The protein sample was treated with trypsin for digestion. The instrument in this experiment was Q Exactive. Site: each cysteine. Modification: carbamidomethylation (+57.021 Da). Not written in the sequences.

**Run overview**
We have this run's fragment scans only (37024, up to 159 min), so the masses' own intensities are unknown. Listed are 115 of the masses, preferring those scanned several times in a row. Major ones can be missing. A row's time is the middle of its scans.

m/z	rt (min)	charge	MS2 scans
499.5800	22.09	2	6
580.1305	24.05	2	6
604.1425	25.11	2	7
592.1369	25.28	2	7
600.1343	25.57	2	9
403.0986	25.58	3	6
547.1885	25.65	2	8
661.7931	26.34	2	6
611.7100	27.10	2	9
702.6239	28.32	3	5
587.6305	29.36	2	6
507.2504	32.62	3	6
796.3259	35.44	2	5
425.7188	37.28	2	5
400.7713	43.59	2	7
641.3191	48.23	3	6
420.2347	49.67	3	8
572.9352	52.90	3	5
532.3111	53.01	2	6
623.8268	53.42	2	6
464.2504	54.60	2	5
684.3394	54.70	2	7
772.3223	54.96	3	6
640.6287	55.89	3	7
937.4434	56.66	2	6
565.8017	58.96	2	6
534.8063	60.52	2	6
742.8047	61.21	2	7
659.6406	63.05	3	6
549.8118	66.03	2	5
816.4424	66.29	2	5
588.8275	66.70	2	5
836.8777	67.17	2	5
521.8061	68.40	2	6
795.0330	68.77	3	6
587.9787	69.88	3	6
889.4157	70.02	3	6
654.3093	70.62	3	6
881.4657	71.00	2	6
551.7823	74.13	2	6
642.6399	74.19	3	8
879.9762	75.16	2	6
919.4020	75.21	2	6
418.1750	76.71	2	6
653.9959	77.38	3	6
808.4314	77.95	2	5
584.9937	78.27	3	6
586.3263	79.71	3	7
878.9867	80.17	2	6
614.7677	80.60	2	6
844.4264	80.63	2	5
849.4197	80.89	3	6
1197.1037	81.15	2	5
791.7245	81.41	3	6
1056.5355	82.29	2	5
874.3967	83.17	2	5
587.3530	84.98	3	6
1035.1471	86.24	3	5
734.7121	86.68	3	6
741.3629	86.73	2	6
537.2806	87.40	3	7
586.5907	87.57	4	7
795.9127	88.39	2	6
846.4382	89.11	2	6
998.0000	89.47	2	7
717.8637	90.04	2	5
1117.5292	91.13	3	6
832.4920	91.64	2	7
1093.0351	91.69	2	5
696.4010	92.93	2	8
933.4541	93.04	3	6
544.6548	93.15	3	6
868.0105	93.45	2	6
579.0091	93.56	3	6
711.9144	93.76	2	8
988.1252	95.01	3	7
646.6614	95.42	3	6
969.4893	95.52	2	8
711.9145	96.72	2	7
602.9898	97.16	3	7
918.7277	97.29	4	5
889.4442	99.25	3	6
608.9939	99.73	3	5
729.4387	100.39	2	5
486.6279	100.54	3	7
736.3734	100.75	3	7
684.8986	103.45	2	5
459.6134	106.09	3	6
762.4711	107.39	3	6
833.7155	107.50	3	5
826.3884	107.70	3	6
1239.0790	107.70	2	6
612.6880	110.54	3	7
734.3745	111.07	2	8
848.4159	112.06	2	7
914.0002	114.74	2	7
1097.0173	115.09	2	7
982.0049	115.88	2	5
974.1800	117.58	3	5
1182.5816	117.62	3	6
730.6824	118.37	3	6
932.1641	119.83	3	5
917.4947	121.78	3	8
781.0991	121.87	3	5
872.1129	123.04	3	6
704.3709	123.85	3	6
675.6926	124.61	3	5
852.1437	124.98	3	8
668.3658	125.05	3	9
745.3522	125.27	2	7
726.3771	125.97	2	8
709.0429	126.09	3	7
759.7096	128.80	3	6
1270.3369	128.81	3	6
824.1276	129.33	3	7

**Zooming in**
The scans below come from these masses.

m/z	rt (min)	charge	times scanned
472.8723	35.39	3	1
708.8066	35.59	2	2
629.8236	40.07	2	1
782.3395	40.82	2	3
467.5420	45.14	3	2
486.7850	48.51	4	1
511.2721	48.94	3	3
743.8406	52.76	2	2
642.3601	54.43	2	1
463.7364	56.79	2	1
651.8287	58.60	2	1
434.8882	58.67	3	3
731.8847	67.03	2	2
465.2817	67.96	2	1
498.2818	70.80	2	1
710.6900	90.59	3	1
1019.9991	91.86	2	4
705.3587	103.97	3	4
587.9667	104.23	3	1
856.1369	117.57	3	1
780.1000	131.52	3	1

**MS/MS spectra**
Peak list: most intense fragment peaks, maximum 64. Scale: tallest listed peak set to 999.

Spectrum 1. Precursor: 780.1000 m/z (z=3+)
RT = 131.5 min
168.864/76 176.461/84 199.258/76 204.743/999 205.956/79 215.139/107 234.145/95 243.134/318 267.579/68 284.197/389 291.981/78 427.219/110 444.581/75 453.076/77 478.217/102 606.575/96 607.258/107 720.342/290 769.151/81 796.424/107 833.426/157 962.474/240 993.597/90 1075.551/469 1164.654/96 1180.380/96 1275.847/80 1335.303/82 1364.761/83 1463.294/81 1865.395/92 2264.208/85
Possible sequences:
#1 LGLISPELVANGVIELIEDESK [probable]
Peak labels: {"215.14": "int. EL-CO", "234.15": "y2", "243.13": "int. EL", "284.20": "b3", "427.22": "int. ISPE", "478.22": "y4", "607.26": "y5", "720.34": "y6", "833.43": "y7", "962.47": "y8", "993.60": "b10", "1075.55": "y9", "1164.65": "b12"}

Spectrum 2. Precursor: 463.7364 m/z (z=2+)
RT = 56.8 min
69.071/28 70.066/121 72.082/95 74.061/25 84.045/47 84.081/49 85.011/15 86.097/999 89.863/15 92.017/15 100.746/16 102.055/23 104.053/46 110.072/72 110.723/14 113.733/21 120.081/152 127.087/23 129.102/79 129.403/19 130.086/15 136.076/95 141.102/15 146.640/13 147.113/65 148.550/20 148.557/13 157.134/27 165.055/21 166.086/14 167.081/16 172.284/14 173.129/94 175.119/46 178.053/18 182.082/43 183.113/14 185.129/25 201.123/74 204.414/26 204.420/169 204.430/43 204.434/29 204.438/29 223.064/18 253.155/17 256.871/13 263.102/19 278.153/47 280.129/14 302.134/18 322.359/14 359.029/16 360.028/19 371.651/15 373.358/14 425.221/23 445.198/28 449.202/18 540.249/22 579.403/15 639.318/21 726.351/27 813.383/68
Possible sequences:
#1 ISSVDFMK [secure]
Peak labels: {"72.08": "immonium V", "84.08": "immonium K-NH3", "86.10": "immonium L/I", "104.05": "immonium M", "120.08": "immonium F", "129.10": "y1-H2O", "130.09": "y1-NH3", "147.11": "y1", "173.13": "a2", "183.11": "b2-H2O", "201.12": "b2", "263.10": "int. DF", "278.15": "y2", "302.13": "int. SVD", "425.22": "y3", "449.20": "int. SVDF", "540.25": "y4", "639.32": "y5", "726.35": "y6", "813.38": "y7"}

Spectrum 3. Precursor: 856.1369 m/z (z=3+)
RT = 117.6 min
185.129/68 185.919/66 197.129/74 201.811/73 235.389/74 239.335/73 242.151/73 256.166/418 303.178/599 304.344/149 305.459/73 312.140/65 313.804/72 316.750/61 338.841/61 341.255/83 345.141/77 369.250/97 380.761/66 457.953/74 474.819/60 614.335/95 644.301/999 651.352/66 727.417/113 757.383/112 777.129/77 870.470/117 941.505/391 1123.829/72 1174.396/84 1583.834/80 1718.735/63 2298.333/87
Possible sequences:
#1 AALIMQVLSLTDQQIALLPEDQR [probable]
Peak labels: {"185.13": "int. AL", "242.15": "int. QI", "256.17": "b3", "303.18": "y2", "341.26": "a4", "345.14": "int. TDQ", "369.25": "b4", "644.30": "y5", "727.42": "b7", "757.38": "y6", "870.47": "y7", "941.51": "y8"}

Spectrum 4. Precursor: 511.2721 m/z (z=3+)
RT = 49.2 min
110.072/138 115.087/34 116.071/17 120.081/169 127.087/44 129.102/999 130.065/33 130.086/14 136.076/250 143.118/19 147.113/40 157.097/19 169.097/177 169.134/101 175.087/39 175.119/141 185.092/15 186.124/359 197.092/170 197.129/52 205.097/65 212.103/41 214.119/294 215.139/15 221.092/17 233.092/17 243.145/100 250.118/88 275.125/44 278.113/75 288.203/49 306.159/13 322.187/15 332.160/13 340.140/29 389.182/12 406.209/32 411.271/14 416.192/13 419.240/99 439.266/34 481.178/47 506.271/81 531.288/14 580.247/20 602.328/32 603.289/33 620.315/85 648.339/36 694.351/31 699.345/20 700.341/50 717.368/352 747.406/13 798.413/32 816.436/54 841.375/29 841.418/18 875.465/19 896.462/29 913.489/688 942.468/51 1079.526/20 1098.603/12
Possible sequences:
#1 VNYGGKPVPNSPFR [secure]
Peak labels: {"120.08": "immonium F", "136.08": "immonium Y", "157.10": "int. SP-CO", "169.13": "int. PV-CO", "175.12": "y1", "185.09": "int. SP", "186.12": "a2", "197.09": "b2-NH3", "197.13": "int. PV", "212.10": "int. PN", "214.12": "b2", "221.09": "int. YG", "243.15": "int. GGK", "250.12": "int. NY-CO", "278.11": "int. NY", "322.19": "y2", "332.16": "int. SPF", "406.21": "int. YGGK", "416.19": "b4-H2O", "419.24": "y3", "506.27": "y4", "603.29": "y5-NH3", "620.32": "y5", "699.35": "b7-NH3", "700.34": "y6-NH3", "717.37": "y6", "798.41": "b8-NH3", "816.44": "y7", "896.46": "y8-NH3", "913.49": "y8", "1098.60": "y10"}

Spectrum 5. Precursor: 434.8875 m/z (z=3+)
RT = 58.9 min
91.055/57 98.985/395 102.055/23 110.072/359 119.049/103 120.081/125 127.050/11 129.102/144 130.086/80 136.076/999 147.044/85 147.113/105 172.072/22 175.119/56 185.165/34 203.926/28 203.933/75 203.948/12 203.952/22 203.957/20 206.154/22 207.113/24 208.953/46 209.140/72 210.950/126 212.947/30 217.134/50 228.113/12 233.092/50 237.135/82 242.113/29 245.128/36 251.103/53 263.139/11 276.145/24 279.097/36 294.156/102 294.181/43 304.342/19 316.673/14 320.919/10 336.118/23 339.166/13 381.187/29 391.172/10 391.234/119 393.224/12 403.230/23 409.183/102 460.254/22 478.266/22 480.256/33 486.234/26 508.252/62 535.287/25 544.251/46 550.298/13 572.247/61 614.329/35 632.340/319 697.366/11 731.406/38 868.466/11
Possible sequences:
#1 YDGVHVPGSPFK [secure]
Peak labels: {"110.07": "immonium H", "120.08": "immonium F", "129.10": "y1-H2O", "130.09": "y1-NH3", "136.08": "immonium Y", "147.11": "y1", "209.14": "int. VH-CO", "217.13": "int. PF-CO", "237.14": "int. VH", "242.11": "int. PGS", "245.13": "int. PF", "251.10": "a2", "279.10": "b2", "294.16": "int. GVH", "294.18": "y2", "316.67": "y6++", "336.12": "b3", "339.17": "int. PGSP", "391.23": "y3", "393.22": "int. GVHV", "409.18": "int. DGVH", "460.25": "y4-H2O", "478.27": "y4", "486.23": "int. PGSPF", "535.29": "y5", "544.25": "a5", "572.25": "b5", "614.33": "y6-H2O", "632.34": "y6", "731.41": "y7", "868.47": "y8"}

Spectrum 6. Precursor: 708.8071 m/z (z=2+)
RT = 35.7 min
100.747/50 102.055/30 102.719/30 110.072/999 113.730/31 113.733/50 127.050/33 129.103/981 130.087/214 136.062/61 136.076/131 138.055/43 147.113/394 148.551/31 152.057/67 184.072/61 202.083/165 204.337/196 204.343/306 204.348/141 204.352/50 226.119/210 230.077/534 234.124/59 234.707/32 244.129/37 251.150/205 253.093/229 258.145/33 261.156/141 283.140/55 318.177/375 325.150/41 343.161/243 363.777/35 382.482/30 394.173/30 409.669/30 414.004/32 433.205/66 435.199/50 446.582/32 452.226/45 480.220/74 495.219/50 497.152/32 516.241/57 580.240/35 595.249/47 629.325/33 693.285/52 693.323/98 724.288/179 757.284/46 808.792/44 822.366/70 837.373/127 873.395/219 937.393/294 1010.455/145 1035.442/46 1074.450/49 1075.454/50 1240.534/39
Possible sequences:
#1 NDLHDELM(+15.99)DGNK [secure]
Peak labels: {"102.06": "immonium E", "110.07": "immonium H", "129.10": "y1-H2O", "130.09": "y1-NH3", "147.11": "y1", "202.08": "a2", "230.08": "b2", "244.13": "y2-NH3", "251.15": "int. LH", "253.09": "int. HD", "261.16": "y2", "318.18": "y3", "325.15": "b3-H2O", "343.16": "b3", "433.21": "y4", "452.23": "a4", "480.22": "b4", "495.22": "int. LHDE", "516.24": "y5-CH4SO", "580.24": "y5", "595.25": "b5", "629.33": "y6-CH4SO", "693.32": "y6", "724.29": "b6", "822.37": "y7", "837.37": "b7", "873.40": "y8-CH4SO", "937.39": "y8", "1010.46": "y9-CH4SO", "1035.44": "b9-CH4SO", "1074.45": "y9", "1075.45": "y9 isotope"}

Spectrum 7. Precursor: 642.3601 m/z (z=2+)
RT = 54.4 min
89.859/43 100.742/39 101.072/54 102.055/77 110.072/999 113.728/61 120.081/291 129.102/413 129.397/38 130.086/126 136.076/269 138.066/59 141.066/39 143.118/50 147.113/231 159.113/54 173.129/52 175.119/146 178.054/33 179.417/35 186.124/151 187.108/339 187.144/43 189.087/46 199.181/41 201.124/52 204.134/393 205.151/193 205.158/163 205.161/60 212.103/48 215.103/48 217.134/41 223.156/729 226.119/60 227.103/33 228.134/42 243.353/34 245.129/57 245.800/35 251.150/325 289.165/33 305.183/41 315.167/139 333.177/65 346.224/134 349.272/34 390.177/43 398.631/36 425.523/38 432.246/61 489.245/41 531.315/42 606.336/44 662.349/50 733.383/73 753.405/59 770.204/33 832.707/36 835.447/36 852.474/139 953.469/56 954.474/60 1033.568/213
Possible sequences:
#1 HILNQFVVEGK [secure]
Peak labels: {"101.07": "immonium Q", "102.06": "immonium E", "110.07": "immonium H", "120.08": "immonium F", "129.10": "y1-H2O", "130.09": "y1-NH3", "147.11": "y1", "186.12": "y2-H2O", "187.11": "y2-NH3", "204.13": "y2", "223.16": "a2", "228.13": "int. LN", "251.15": "b2", "315.17": "y3-H2O", "333.18": "y3", "346.22": "b3-H2O", "390.18": "int. NQF", "432.25": "y4", "489.25": "int. NQFV", "531.32": "y5", "606.34": "b5", "753.41": "b6", "835.45": "b7-NH3", "852.47": "b7", "1033.57": "y9"}

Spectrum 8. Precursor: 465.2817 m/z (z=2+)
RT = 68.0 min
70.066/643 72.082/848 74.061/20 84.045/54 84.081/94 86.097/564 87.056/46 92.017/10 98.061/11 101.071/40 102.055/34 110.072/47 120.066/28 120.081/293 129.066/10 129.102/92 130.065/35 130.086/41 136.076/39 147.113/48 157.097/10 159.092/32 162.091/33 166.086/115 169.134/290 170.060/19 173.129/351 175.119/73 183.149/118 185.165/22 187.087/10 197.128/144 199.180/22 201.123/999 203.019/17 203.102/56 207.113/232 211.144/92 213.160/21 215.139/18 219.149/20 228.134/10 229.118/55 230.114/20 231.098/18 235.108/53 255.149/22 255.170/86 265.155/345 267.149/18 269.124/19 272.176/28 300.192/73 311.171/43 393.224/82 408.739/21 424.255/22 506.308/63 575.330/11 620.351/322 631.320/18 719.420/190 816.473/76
Possible sequences:
#1 LPVNIAFR [secure]
Peak labels: {"70.07": "immonium P", "72.08": "immonium V", "86.10": "immonium L/I", "87.06": "immonium N", "120.08": "immonium F", "169.13": "int. PV-CO", "175.12": "y1", "183.15": "a2", "197.13": "int. PV", "211.14": "b2", "228.13": "int. NI", "311.17": "int. PVN", "393.22": "y3", "408.74": "y7++", "424.26": "b4", "506.31": "y4", "620.35": "y5", "719.42": "y6", "816.47": "y7"}

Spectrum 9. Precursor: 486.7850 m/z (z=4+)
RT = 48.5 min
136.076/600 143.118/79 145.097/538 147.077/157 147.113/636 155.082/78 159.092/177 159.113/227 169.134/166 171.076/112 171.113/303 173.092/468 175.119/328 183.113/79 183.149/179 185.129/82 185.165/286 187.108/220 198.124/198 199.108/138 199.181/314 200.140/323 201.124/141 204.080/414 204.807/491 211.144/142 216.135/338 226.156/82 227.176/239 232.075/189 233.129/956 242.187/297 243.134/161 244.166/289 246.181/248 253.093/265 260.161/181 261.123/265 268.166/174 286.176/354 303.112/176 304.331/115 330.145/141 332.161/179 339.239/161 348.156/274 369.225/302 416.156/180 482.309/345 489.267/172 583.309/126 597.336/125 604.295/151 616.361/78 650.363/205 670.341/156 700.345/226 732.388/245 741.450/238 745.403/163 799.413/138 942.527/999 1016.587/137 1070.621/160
Possible sequences:
#1 SKPYSVVLKPLKDENVK [secure]
Peak labels: {"136.08": "immonium Y", "147.11": "y1", "198.12": "b2-H2O", "199.11": "b2-NH3", "216.14": "b2", "246.18": "y2", "268.17": "int. SVV-H2O", "286.18": "int. SVV", "330.15": "int. PYS-H2O", "339.24": "int. LKP", "348.16": "int. PYS", "489.27": "y4", "583.31": "int. PLKDE", "604.30": "y5", "732.39": "y6", "942.53": "y8", "1070.62": "y9"}

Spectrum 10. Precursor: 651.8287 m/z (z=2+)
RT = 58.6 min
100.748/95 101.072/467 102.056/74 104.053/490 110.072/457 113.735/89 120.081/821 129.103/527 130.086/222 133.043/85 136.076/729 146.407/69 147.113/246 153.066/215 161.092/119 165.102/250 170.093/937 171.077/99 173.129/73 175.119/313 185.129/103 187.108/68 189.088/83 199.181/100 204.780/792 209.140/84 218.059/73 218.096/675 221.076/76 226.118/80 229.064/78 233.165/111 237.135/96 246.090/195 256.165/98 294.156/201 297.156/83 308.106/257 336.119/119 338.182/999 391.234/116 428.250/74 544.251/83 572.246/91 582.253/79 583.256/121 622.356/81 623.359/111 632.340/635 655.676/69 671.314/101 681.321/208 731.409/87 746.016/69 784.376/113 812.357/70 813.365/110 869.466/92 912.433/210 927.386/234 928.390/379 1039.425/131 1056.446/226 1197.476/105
The same neutral mass as scan 5, in a different charge state and at about the same time. Recurring here: that scan's b3, b5, y1, y3, y6 and y7.
Possible sequences:
#1 YDGVHVPGSPFK [probable]
Peak labels: {"110.07": "immonium H", "120.08": "immonium F", "129.10": "y1-H2O", "130.09": "y1-NH3", "136.08": "immonium Y", "147.11": "y1", "294.16": "int. GVH", "336.12": "b3", "391.23": "y3", "544.25": "a5", "572.25": "b5", "632.34": "y6", "671.31": "b6", "731.41": "y7"}
Looks chimeric with: NMQDMVEDYR/2 at m/z 650.77, with y1 175.12, b2 246.09, y2 338.18, y4 582.25, y5 681.32, y6 812.36, y7 927.39

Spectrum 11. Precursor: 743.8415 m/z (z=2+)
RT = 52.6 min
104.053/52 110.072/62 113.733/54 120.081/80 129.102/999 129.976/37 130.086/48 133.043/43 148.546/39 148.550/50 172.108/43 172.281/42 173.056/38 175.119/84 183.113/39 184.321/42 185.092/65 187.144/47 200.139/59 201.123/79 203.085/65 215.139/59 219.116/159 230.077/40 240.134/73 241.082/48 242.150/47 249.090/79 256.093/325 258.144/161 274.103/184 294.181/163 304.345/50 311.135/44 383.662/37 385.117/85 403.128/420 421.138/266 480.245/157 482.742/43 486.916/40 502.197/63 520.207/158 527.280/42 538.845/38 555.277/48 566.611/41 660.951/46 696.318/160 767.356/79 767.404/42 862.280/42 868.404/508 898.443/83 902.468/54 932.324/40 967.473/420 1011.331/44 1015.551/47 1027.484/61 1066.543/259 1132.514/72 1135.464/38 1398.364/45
Possible sequences:
#1 DGTM(+15.99)VVTASEGEKF [secure]
Peak labels: {"104.05": "immonium M", "120.08": "immonium F", "173.06": "b2", "183.11": "int. VT-H2O", "201.12": "int. VT", "240.13": "int. EK-H2O", "249.09": "int. TM(+15.99)", "256.09": "b3-H2O", "258.14": "int. EK", "274.10": "b3", "294.18": "y2", "403.13": "b4-H2O", "421.14": "b4", "480.25": "y4", "502.20": "b5-H2O", "520.21": "b5", "555.28": "b6-CH4SO", "696.32": "y6", "767.36": "y7", "868.40": "y8", "967.47": "y9", "1066.54": "y10"}

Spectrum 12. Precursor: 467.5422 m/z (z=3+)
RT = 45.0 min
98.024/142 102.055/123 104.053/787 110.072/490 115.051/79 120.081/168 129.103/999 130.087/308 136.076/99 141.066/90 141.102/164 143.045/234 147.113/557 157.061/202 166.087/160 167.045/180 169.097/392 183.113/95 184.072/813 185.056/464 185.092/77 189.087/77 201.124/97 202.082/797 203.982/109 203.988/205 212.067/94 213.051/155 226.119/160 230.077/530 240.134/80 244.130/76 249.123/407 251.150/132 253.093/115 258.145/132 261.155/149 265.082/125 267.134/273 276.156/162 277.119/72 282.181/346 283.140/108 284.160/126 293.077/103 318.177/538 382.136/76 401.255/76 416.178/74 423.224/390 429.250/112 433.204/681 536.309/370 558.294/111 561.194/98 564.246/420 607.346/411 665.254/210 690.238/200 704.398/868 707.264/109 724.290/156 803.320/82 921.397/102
Against scan 6, the neutral mass is about 15.99 Da lighter. Recurring here: scan 6's b2, b6, y1, y2, y3 and y4. Moved by the same mass: that scan's y5 to 564.25, y8 to 921.40.
Possible sequences:
#1 NDLHDELMDGNK [secure]
Peak labels: {"102.06": "immonium E", "104.05": "immonium M", "110.07": "immonium H", "129.10": "y1-H2O", "130.09": "y1-NH3", "147.11": "y1", "202.08": "a2", "212.07": "b2-H2O", "213.05": "b2-NH3", "230.08": "b2", "244.13": "y2-NH3", "261.16": "y2", "318.18": "y3", "382.14": "int. HDE", "416.18": "y4-NH3", "433.20": "y4", "564.25": "y5", "707.26": "b6-NH3", "724.29": "b6", "921.40": "y8"}

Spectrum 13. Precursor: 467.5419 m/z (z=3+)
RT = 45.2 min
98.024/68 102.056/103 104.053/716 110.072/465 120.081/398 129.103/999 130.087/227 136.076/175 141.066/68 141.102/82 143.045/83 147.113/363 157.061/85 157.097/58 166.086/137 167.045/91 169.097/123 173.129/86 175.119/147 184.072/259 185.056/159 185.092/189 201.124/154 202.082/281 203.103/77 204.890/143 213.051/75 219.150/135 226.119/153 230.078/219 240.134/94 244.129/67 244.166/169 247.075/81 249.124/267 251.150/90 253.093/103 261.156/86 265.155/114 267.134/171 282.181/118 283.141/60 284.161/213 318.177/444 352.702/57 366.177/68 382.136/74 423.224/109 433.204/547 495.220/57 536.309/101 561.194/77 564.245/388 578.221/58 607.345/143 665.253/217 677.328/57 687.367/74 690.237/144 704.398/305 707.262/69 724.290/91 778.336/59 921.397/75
The same precursor as scan 12 and at about the same time. Shared peaks include scan 12's b2, b6, y1, y2, y3, y4, y5 and y8.
Possible sequences:
#1 NDLHDELMDGNK [secure]
Peak labels: {"102.06": "immonium E", "104.05": "immonium M", "110.07": "immonium H", "129.10": "y1-H2O", "130.09": "y1-NH3", "147.11": "y1", "202.08": "a2", "213.05": "b2-NH3", "230.08": "b2", "244.13": "y2-NH3", "261.16": "y2", "318.18": "y3", "366.18": "int. DLH", "382.14": "int. HDE", "433.20": "y4", "495.22": "int. LHDE", "564.25": "y5", "578.22": "b5-NH3", "677.33": "y6", "707.26": "b6-NH3", "724.29": "b6", "921.40": "y8"}

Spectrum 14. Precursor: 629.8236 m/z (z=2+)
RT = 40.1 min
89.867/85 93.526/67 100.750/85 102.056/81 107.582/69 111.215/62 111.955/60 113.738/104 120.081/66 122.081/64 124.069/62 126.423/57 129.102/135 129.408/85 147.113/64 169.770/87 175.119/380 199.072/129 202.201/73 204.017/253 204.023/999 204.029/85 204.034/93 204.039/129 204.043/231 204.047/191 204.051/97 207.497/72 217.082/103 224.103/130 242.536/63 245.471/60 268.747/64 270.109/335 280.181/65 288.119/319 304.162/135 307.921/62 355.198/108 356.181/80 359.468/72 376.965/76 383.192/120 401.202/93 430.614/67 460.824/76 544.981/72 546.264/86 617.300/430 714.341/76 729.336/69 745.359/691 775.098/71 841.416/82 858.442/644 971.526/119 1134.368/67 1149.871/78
Possible sequences:
#1 ESALLQANQER [secure]
Peak labels: {"102.06": "a1", "175.12": "y1", "199.07": "b2-H2O", "217.08": "b2", "270.11": "b3-H2O", "288.12": "b3", "304.16": "y2", "383.19": "b4-H2O", "401.20": "b4", "546.26": "y4", "617.30": "y5", "745.36": "y6", "841.42": "y7-NH3", "858.44": "y7", "971.53": "y8"}

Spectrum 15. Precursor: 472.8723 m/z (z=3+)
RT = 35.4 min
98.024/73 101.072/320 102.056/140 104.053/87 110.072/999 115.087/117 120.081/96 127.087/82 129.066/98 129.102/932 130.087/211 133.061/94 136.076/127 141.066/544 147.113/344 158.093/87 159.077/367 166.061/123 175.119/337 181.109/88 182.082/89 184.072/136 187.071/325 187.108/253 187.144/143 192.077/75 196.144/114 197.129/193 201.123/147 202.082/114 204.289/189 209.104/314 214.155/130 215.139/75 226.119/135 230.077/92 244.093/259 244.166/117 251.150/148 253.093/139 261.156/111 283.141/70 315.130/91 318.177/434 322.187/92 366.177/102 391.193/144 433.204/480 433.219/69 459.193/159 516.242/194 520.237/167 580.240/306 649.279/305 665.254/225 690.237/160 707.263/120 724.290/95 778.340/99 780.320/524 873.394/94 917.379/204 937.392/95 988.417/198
The same neutral mass as scan 6, in a different charge state and at about the same time. Shared peaks include scan 6's b2, b6, y1, y2, y3, y4, y5 and y8.
Possible sequences:
#1 NDLHDELM(+15.99)DGNK [secure]
Peak labels: {"102.06": "immonium E", "104.05": "immonium M", "110.07": "immonium H", "129.10": "y1-H2O", "130.09": "y1-NH3", "147.11": "y1", "202.08": "a2", "230.08": "b2", "261.16": "y2", "318.18": "y3", "366.18": "int. DLH", "433.20": "y4", "516.24": "y5-CH4SO", "580.24": "y5", "707.26": "b6-NH3", "724.29": "b6", "873.39": "y8-CH4SO", "937.39": "y8"}

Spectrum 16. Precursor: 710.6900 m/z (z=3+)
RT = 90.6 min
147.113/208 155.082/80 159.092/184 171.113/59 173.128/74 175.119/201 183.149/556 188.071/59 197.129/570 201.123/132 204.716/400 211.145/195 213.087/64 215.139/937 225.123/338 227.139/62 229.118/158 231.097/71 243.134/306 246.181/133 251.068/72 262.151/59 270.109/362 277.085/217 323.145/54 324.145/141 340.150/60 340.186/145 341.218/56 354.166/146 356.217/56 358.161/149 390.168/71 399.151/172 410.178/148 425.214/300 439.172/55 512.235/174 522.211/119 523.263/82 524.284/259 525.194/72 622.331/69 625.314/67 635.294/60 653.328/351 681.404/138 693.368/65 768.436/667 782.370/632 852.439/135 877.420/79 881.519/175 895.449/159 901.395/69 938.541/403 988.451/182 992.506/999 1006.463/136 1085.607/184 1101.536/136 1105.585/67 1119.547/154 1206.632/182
Possible sequences:
#1 SGPGDELLEM(+15.99)FGISANHIVK [probable]
Peak labels: {"147.11": "y1", "246.18": "y2", "525.19": "b6-H2O", "681.40": "y6", "768.44": "y7", "881.52": "y8", "938.54": "y9", "1085.61": "y10"}
Looks chimeric with: ELEIDWHTIPIEEVYSR/3 at m/z 710.36, with y1 175.12, b2 243.13, y2 262.15, y3 425.21, y4 524.28, y5 653.33, y6 782.37, y7 895.45, y8 992.51, y9 1105.59, y10 1206.63

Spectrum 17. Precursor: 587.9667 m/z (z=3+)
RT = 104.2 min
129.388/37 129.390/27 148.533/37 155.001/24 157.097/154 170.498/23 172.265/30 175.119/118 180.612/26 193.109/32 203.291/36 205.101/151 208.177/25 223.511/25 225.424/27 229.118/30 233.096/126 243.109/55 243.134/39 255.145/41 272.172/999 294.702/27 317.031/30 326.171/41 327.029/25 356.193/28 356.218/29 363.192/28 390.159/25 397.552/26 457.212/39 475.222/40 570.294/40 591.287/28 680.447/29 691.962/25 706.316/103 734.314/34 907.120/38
Possible sequences:
#1 TMLELINQLDGFDPR [probable]
Peak labels: {"175.12": "y1", "205.10": "a2", "229.12": "int. LD", "233.10": "b2", "243.11": "int. NQ", "243.13": "int. LE", "255.15": "y2-NH3", "272.17": "y2", "356.19": "int. INQ", "356.22": "int. LEL", "457.21": "b4-H2O", "475.22": "b4", "570.29": "b5-H2O", "591.29": "y5", "706.32": "y6"}

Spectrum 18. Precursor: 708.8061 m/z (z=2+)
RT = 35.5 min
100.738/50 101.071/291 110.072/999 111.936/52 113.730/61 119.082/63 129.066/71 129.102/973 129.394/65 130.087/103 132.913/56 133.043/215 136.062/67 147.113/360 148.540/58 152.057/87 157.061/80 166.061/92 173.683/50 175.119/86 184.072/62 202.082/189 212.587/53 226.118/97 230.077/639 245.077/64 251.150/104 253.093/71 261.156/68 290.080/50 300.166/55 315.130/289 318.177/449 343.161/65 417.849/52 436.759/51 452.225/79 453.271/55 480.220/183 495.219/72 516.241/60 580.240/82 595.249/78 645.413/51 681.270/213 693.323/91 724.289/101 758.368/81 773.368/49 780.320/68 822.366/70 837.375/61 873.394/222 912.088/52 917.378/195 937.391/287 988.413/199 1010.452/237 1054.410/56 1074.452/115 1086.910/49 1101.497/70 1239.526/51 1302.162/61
The same precursor as scan 6 and at about the same time. Recurring here: scan 6's y1, y2, y3, y5, y6, y7, y8 and y9.
Possible sequences:
#1 NDLHDELM(+15.99)DGNK [secure]
Peak labels: {"110.07": "immonium H", "129.10": "y1-H2O", "130.09": "y1-NH3", "147.11": "y1", "202.08": "a2", "230.08": "b2", "245.08": "int. DE", "251.15": "int. LH", "253.09": "int. HD", "261.16": "y2", "300.17": "y3-H2O", "318.18": "y3", "343.16": "b3", "452.23": "a4", "480.22": "b4", "495.22": "int. LHDE", "516.24": "y5-CH4SO", "580.24": "y5", "595.25": "b5", "693.32": "y6", "724.29": "b6", "758.37": "y7-CH4SO", "822.37": "y7", "837.38": "b7", "873.39": "y8-CH4SO", "937.39": "y8", "1010.45": "y9-CH4SO", "1074.45": "y9"}

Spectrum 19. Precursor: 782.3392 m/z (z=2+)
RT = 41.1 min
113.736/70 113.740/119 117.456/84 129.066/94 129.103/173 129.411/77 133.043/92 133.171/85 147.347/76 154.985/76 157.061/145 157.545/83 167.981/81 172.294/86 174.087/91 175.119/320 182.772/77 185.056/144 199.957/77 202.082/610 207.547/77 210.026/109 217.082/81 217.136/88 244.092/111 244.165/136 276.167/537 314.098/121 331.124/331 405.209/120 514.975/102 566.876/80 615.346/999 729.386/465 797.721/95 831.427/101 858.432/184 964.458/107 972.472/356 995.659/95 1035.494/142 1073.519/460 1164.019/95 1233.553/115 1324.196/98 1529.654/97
Possible sequences:
#1 SNECTNENPLETR [secure]
Peak labels: {"133.04": "immonium C(cam)", "174.09": "a2", "175.12": "y1", "185.06": "b2-NH3", "202.08": "b2", "244.09": "int. NE", "276.17": "y2", "314.10": "b3-NH3", "331.12": "b3", "405.21": "y3", "615.35": "y5", "729.39": "y6", "858.43": "y7", "972.47": "y8", "1073.52": "y9", "1233.55": "y10"}

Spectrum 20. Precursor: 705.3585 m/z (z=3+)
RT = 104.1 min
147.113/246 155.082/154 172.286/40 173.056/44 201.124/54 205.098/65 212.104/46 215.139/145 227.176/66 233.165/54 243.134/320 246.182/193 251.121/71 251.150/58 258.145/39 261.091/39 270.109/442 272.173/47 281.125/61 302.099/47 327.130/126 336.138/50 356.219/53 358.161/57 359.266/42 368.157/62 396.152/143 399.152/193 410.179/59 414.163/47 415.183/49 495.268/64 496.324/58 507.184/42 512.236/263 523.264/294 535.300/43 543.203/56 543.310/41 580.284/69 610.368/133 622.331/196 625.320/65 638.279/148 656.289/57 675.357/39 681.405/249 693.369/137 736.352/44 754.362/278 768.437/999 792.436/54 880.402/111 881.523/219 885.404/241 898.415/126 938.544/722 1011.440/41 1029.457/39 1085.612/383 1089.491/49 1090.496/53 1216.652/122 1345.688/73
Relative to scan 16, the neutral mass is about 15.99 Da lighter. Recurring here: that scan's y1, y2, y6, y7, y8, y9 and y10.
Possible sequences:
#1 SGPGDELLEMFGISANHIVK [secure]
Peak labels: {"147.11": "y1", "155.08": "int. GP", "173.06": "int. GD", "201.12": "int. IS", "205.10": "int. FG", "212.10": "int. GPG", "215.14": "int. EL-CO", "227.18": "int. LL", "243.13": "int. EL", "246.18": "y2", "251.15": "int. HI", "258.15": "int. GIS", "261.09": "int. EM", "270.11": "int. PGD", "281.13": "b4-H2O", "302.10": "int. GDE", "327.13": "int. GPGD", "336.14": "int. MFG", "356.22": "int. ELL", "358.16": "int. DEL", "359.27": "y3", "396.15": "b5-H2O", "399.15": "int. PGDE", "410.18": "int. SANH", "414.16": "b5", "415.18": "int. GDEL", "496.32": "y4", "512.24": "int. PGDEL", "543.20": "b6", "543.31": "y10++", "610.37": "y5", "625.32": "int. PGDELL", "638.28": "b7-H2O", "656.29": "b7", "681.41": "y6", "768.44": "y7", "880.40": "b9-H2O", "881.52": "y8", "898.42": "b9", "938.54": "y9", "1011.44": "b10-H2O", "1029.46": "b10", "1085.61": "y10", "1216.65": "y11", "1345.69": "y12"}

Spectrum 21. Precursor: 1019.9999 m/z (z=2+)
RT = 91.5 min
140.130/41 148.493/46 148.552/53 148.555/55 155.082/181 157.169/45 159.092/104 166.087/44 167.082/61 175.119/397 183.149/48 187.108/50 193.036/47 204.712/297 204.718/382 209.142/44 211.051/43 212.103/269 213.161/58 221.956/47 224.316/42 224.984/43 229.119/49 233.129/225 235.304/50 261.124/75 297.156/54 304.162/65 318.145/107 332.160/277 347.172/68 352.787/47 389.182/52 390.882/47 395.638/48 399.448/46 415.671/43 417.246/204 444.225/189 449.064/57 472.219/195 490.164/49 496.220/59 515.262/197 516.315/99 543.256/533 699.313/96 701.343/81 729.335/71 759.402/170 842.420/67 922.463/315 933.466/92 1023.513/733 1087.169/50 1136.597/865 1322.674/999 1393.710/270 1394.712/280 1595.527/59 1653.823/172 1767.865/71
Possible sequences:
#1 SSPGGPYAWLTYNEVLER [secure]
Peak labels: {"155.08": "int. PG", "159.09": "immonium W", "175.12": "y1", "212.10": "int. PGG", "213.16": "int. VL", "229.12": "int. EV", "233.13": "int. PY-CO", "261.12": "int. PY", "304.16": "y2", "318.15": "int. GPY", "332.16": "int. PYA", "389.18": "int. GPYA", "417.25": "y3", "472.22": "int. PGGPY", "516.32": "y4", "543.26": "int. PGGPYA", "699.31": "b8-H2O", "759.40": "y6", "922.46": "y7", "1023.51": "y8", "1136.60": "y9", "1322.67": "y10", "1393.71": "y11", "1394.71": "y11 isotope", "1653.82": "y13", "1767.87": "y15"}

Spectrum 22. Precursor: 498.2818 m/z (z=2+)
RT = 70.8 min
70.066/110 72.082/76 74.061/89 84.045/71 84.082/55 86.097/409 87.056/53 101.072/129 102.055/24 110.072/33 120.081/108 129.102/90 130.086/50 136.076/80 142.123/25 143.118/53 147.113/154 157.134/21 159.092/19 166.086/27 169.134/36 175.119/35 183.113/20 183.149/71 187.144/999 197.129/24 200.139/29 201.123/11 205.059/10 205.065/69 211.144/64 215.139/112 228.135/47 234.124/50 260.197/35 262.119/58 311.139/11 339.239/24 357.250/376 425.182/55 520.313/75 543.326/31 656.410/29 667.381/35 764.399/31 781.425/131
Possible sequences:
#1 TLNFYPLK [secure]
Peak labels: {"70.07": "immonium P", "74.06": "a1", "84.08": "immonium K-NH3", "86.10": "immonium L/I", "87.06": "immonium N", "120.08": "immonium F", "129.10": "y1-H2O", "130.09": "y1-NH3", "136.08": "immonium Y", "147.11": "y1", "183.15": "int. PL-CO", "187.14": "a2", "197.13": "b2-H2O", "200.14": "int. LN-CO", "211.14": "int. PL", "215.14": "b2", "228.14": "int. LN", "234.12": "int. NF-CO", "260.20": "y2", "262.12": "int. NF", "311.14": "int. FY", "339.24": "y3-H2O", "357.25": "y3", "425.18": "int. NFY", "520.31": "y4", "667.38": "y5", "764.40": "y6-NH3", "781.43": "y6"}

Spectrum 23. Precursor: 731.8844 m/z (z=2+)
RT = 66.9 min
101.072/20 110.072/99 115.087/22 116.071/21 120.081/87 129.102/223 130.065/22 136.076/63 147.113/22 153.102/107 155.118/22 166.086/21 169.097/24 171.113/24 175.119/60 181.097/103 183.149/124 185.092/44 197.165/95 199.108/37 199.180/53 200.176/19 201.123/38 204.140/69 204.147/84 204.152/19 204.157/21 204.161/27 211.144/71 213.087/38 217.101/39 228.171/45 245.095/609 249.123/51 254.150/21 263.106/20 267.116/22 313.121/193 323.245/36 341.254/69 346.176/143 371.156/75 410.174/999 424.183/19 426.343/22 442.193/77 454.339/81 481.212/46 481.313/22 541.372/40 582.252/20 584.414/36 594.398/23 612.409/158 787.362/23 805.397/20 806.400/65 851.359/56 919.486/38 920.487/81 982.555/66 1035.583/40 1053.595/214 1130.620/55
Possible sequences:
#1 KVIISAPSADAPM(+15.99)F [secure]
Peak labels: {"120.08": "immonium F", "166.09": "y1", "169.10": "int. AP", "185.09": "int. PS", "200.18": "a2", "201.12": "int. IS", "211.14": "b2-NH3", "217.10": "int. PM(+15.99)-CO", "228.17": "b2", "245.10": "int. PM(+15.99)", "249.12": "y2-CH4SO", "313.12": "y2", "323.25": "b3-H2O", "341.25": "b3", "346.18": "y3-CH4SO", "371.16": "int. PSAD", "410.17": "y3", "426.34": "a4", "442.19": "int. PSADA", "454.34": "b4", "481.21": "y4", "541.37": "b5", "584.41": "a6", "594.40": "b6-H2O", "612.41": "b6", "787.36": "y8-CH4SO", "851.36": "y8", "982.56": "b10", "1035.58": "b11-H2O", "1053.60": "b11"}

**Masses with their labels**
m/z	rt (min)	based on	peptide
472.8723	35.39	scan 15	NDLHDELM(+15.99)DGNK
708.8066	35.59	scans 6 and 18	NDLHDELM(+15.99)DGNK
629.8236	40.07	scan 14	ESALLQANQER
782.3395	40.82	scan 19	SNECTNENPLETR
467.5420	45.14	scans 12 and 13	NDLHDELMDGNK
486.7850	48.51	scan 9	SKPYSVVLKPLKDENVK
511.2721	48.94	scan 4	VNYGGKPVPNSPFR
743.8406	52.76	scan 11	DGTM(+15.99)VVTASEGEKF
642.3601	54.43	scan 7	HILNQFVVEGK
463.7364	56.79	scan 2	ISSVDFMK
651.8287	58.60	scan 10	YDGVHVPGSPFK
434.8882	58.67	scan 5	YDGVHVPGSPFK
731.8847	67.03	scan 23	KVIISAPSADAPM(+15.99)F
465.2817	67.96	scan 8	LPVNIAFR
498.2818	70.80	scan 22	TLNFYPLK
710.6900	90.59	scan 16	SGPGDELLEM(+15.99)FGISANHIVK
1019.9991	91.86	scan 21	SSPGGPYAWLTYNEVLER
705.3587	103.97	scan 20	SGPGDELLEMFGISANHIVK
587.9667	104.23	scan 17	TMLELINQLDGFDPR
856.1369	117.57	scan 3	AALIMQVLSLTDQQIALLPEDQR
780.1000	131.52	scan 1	LGLISPELVANGVIELIEDESK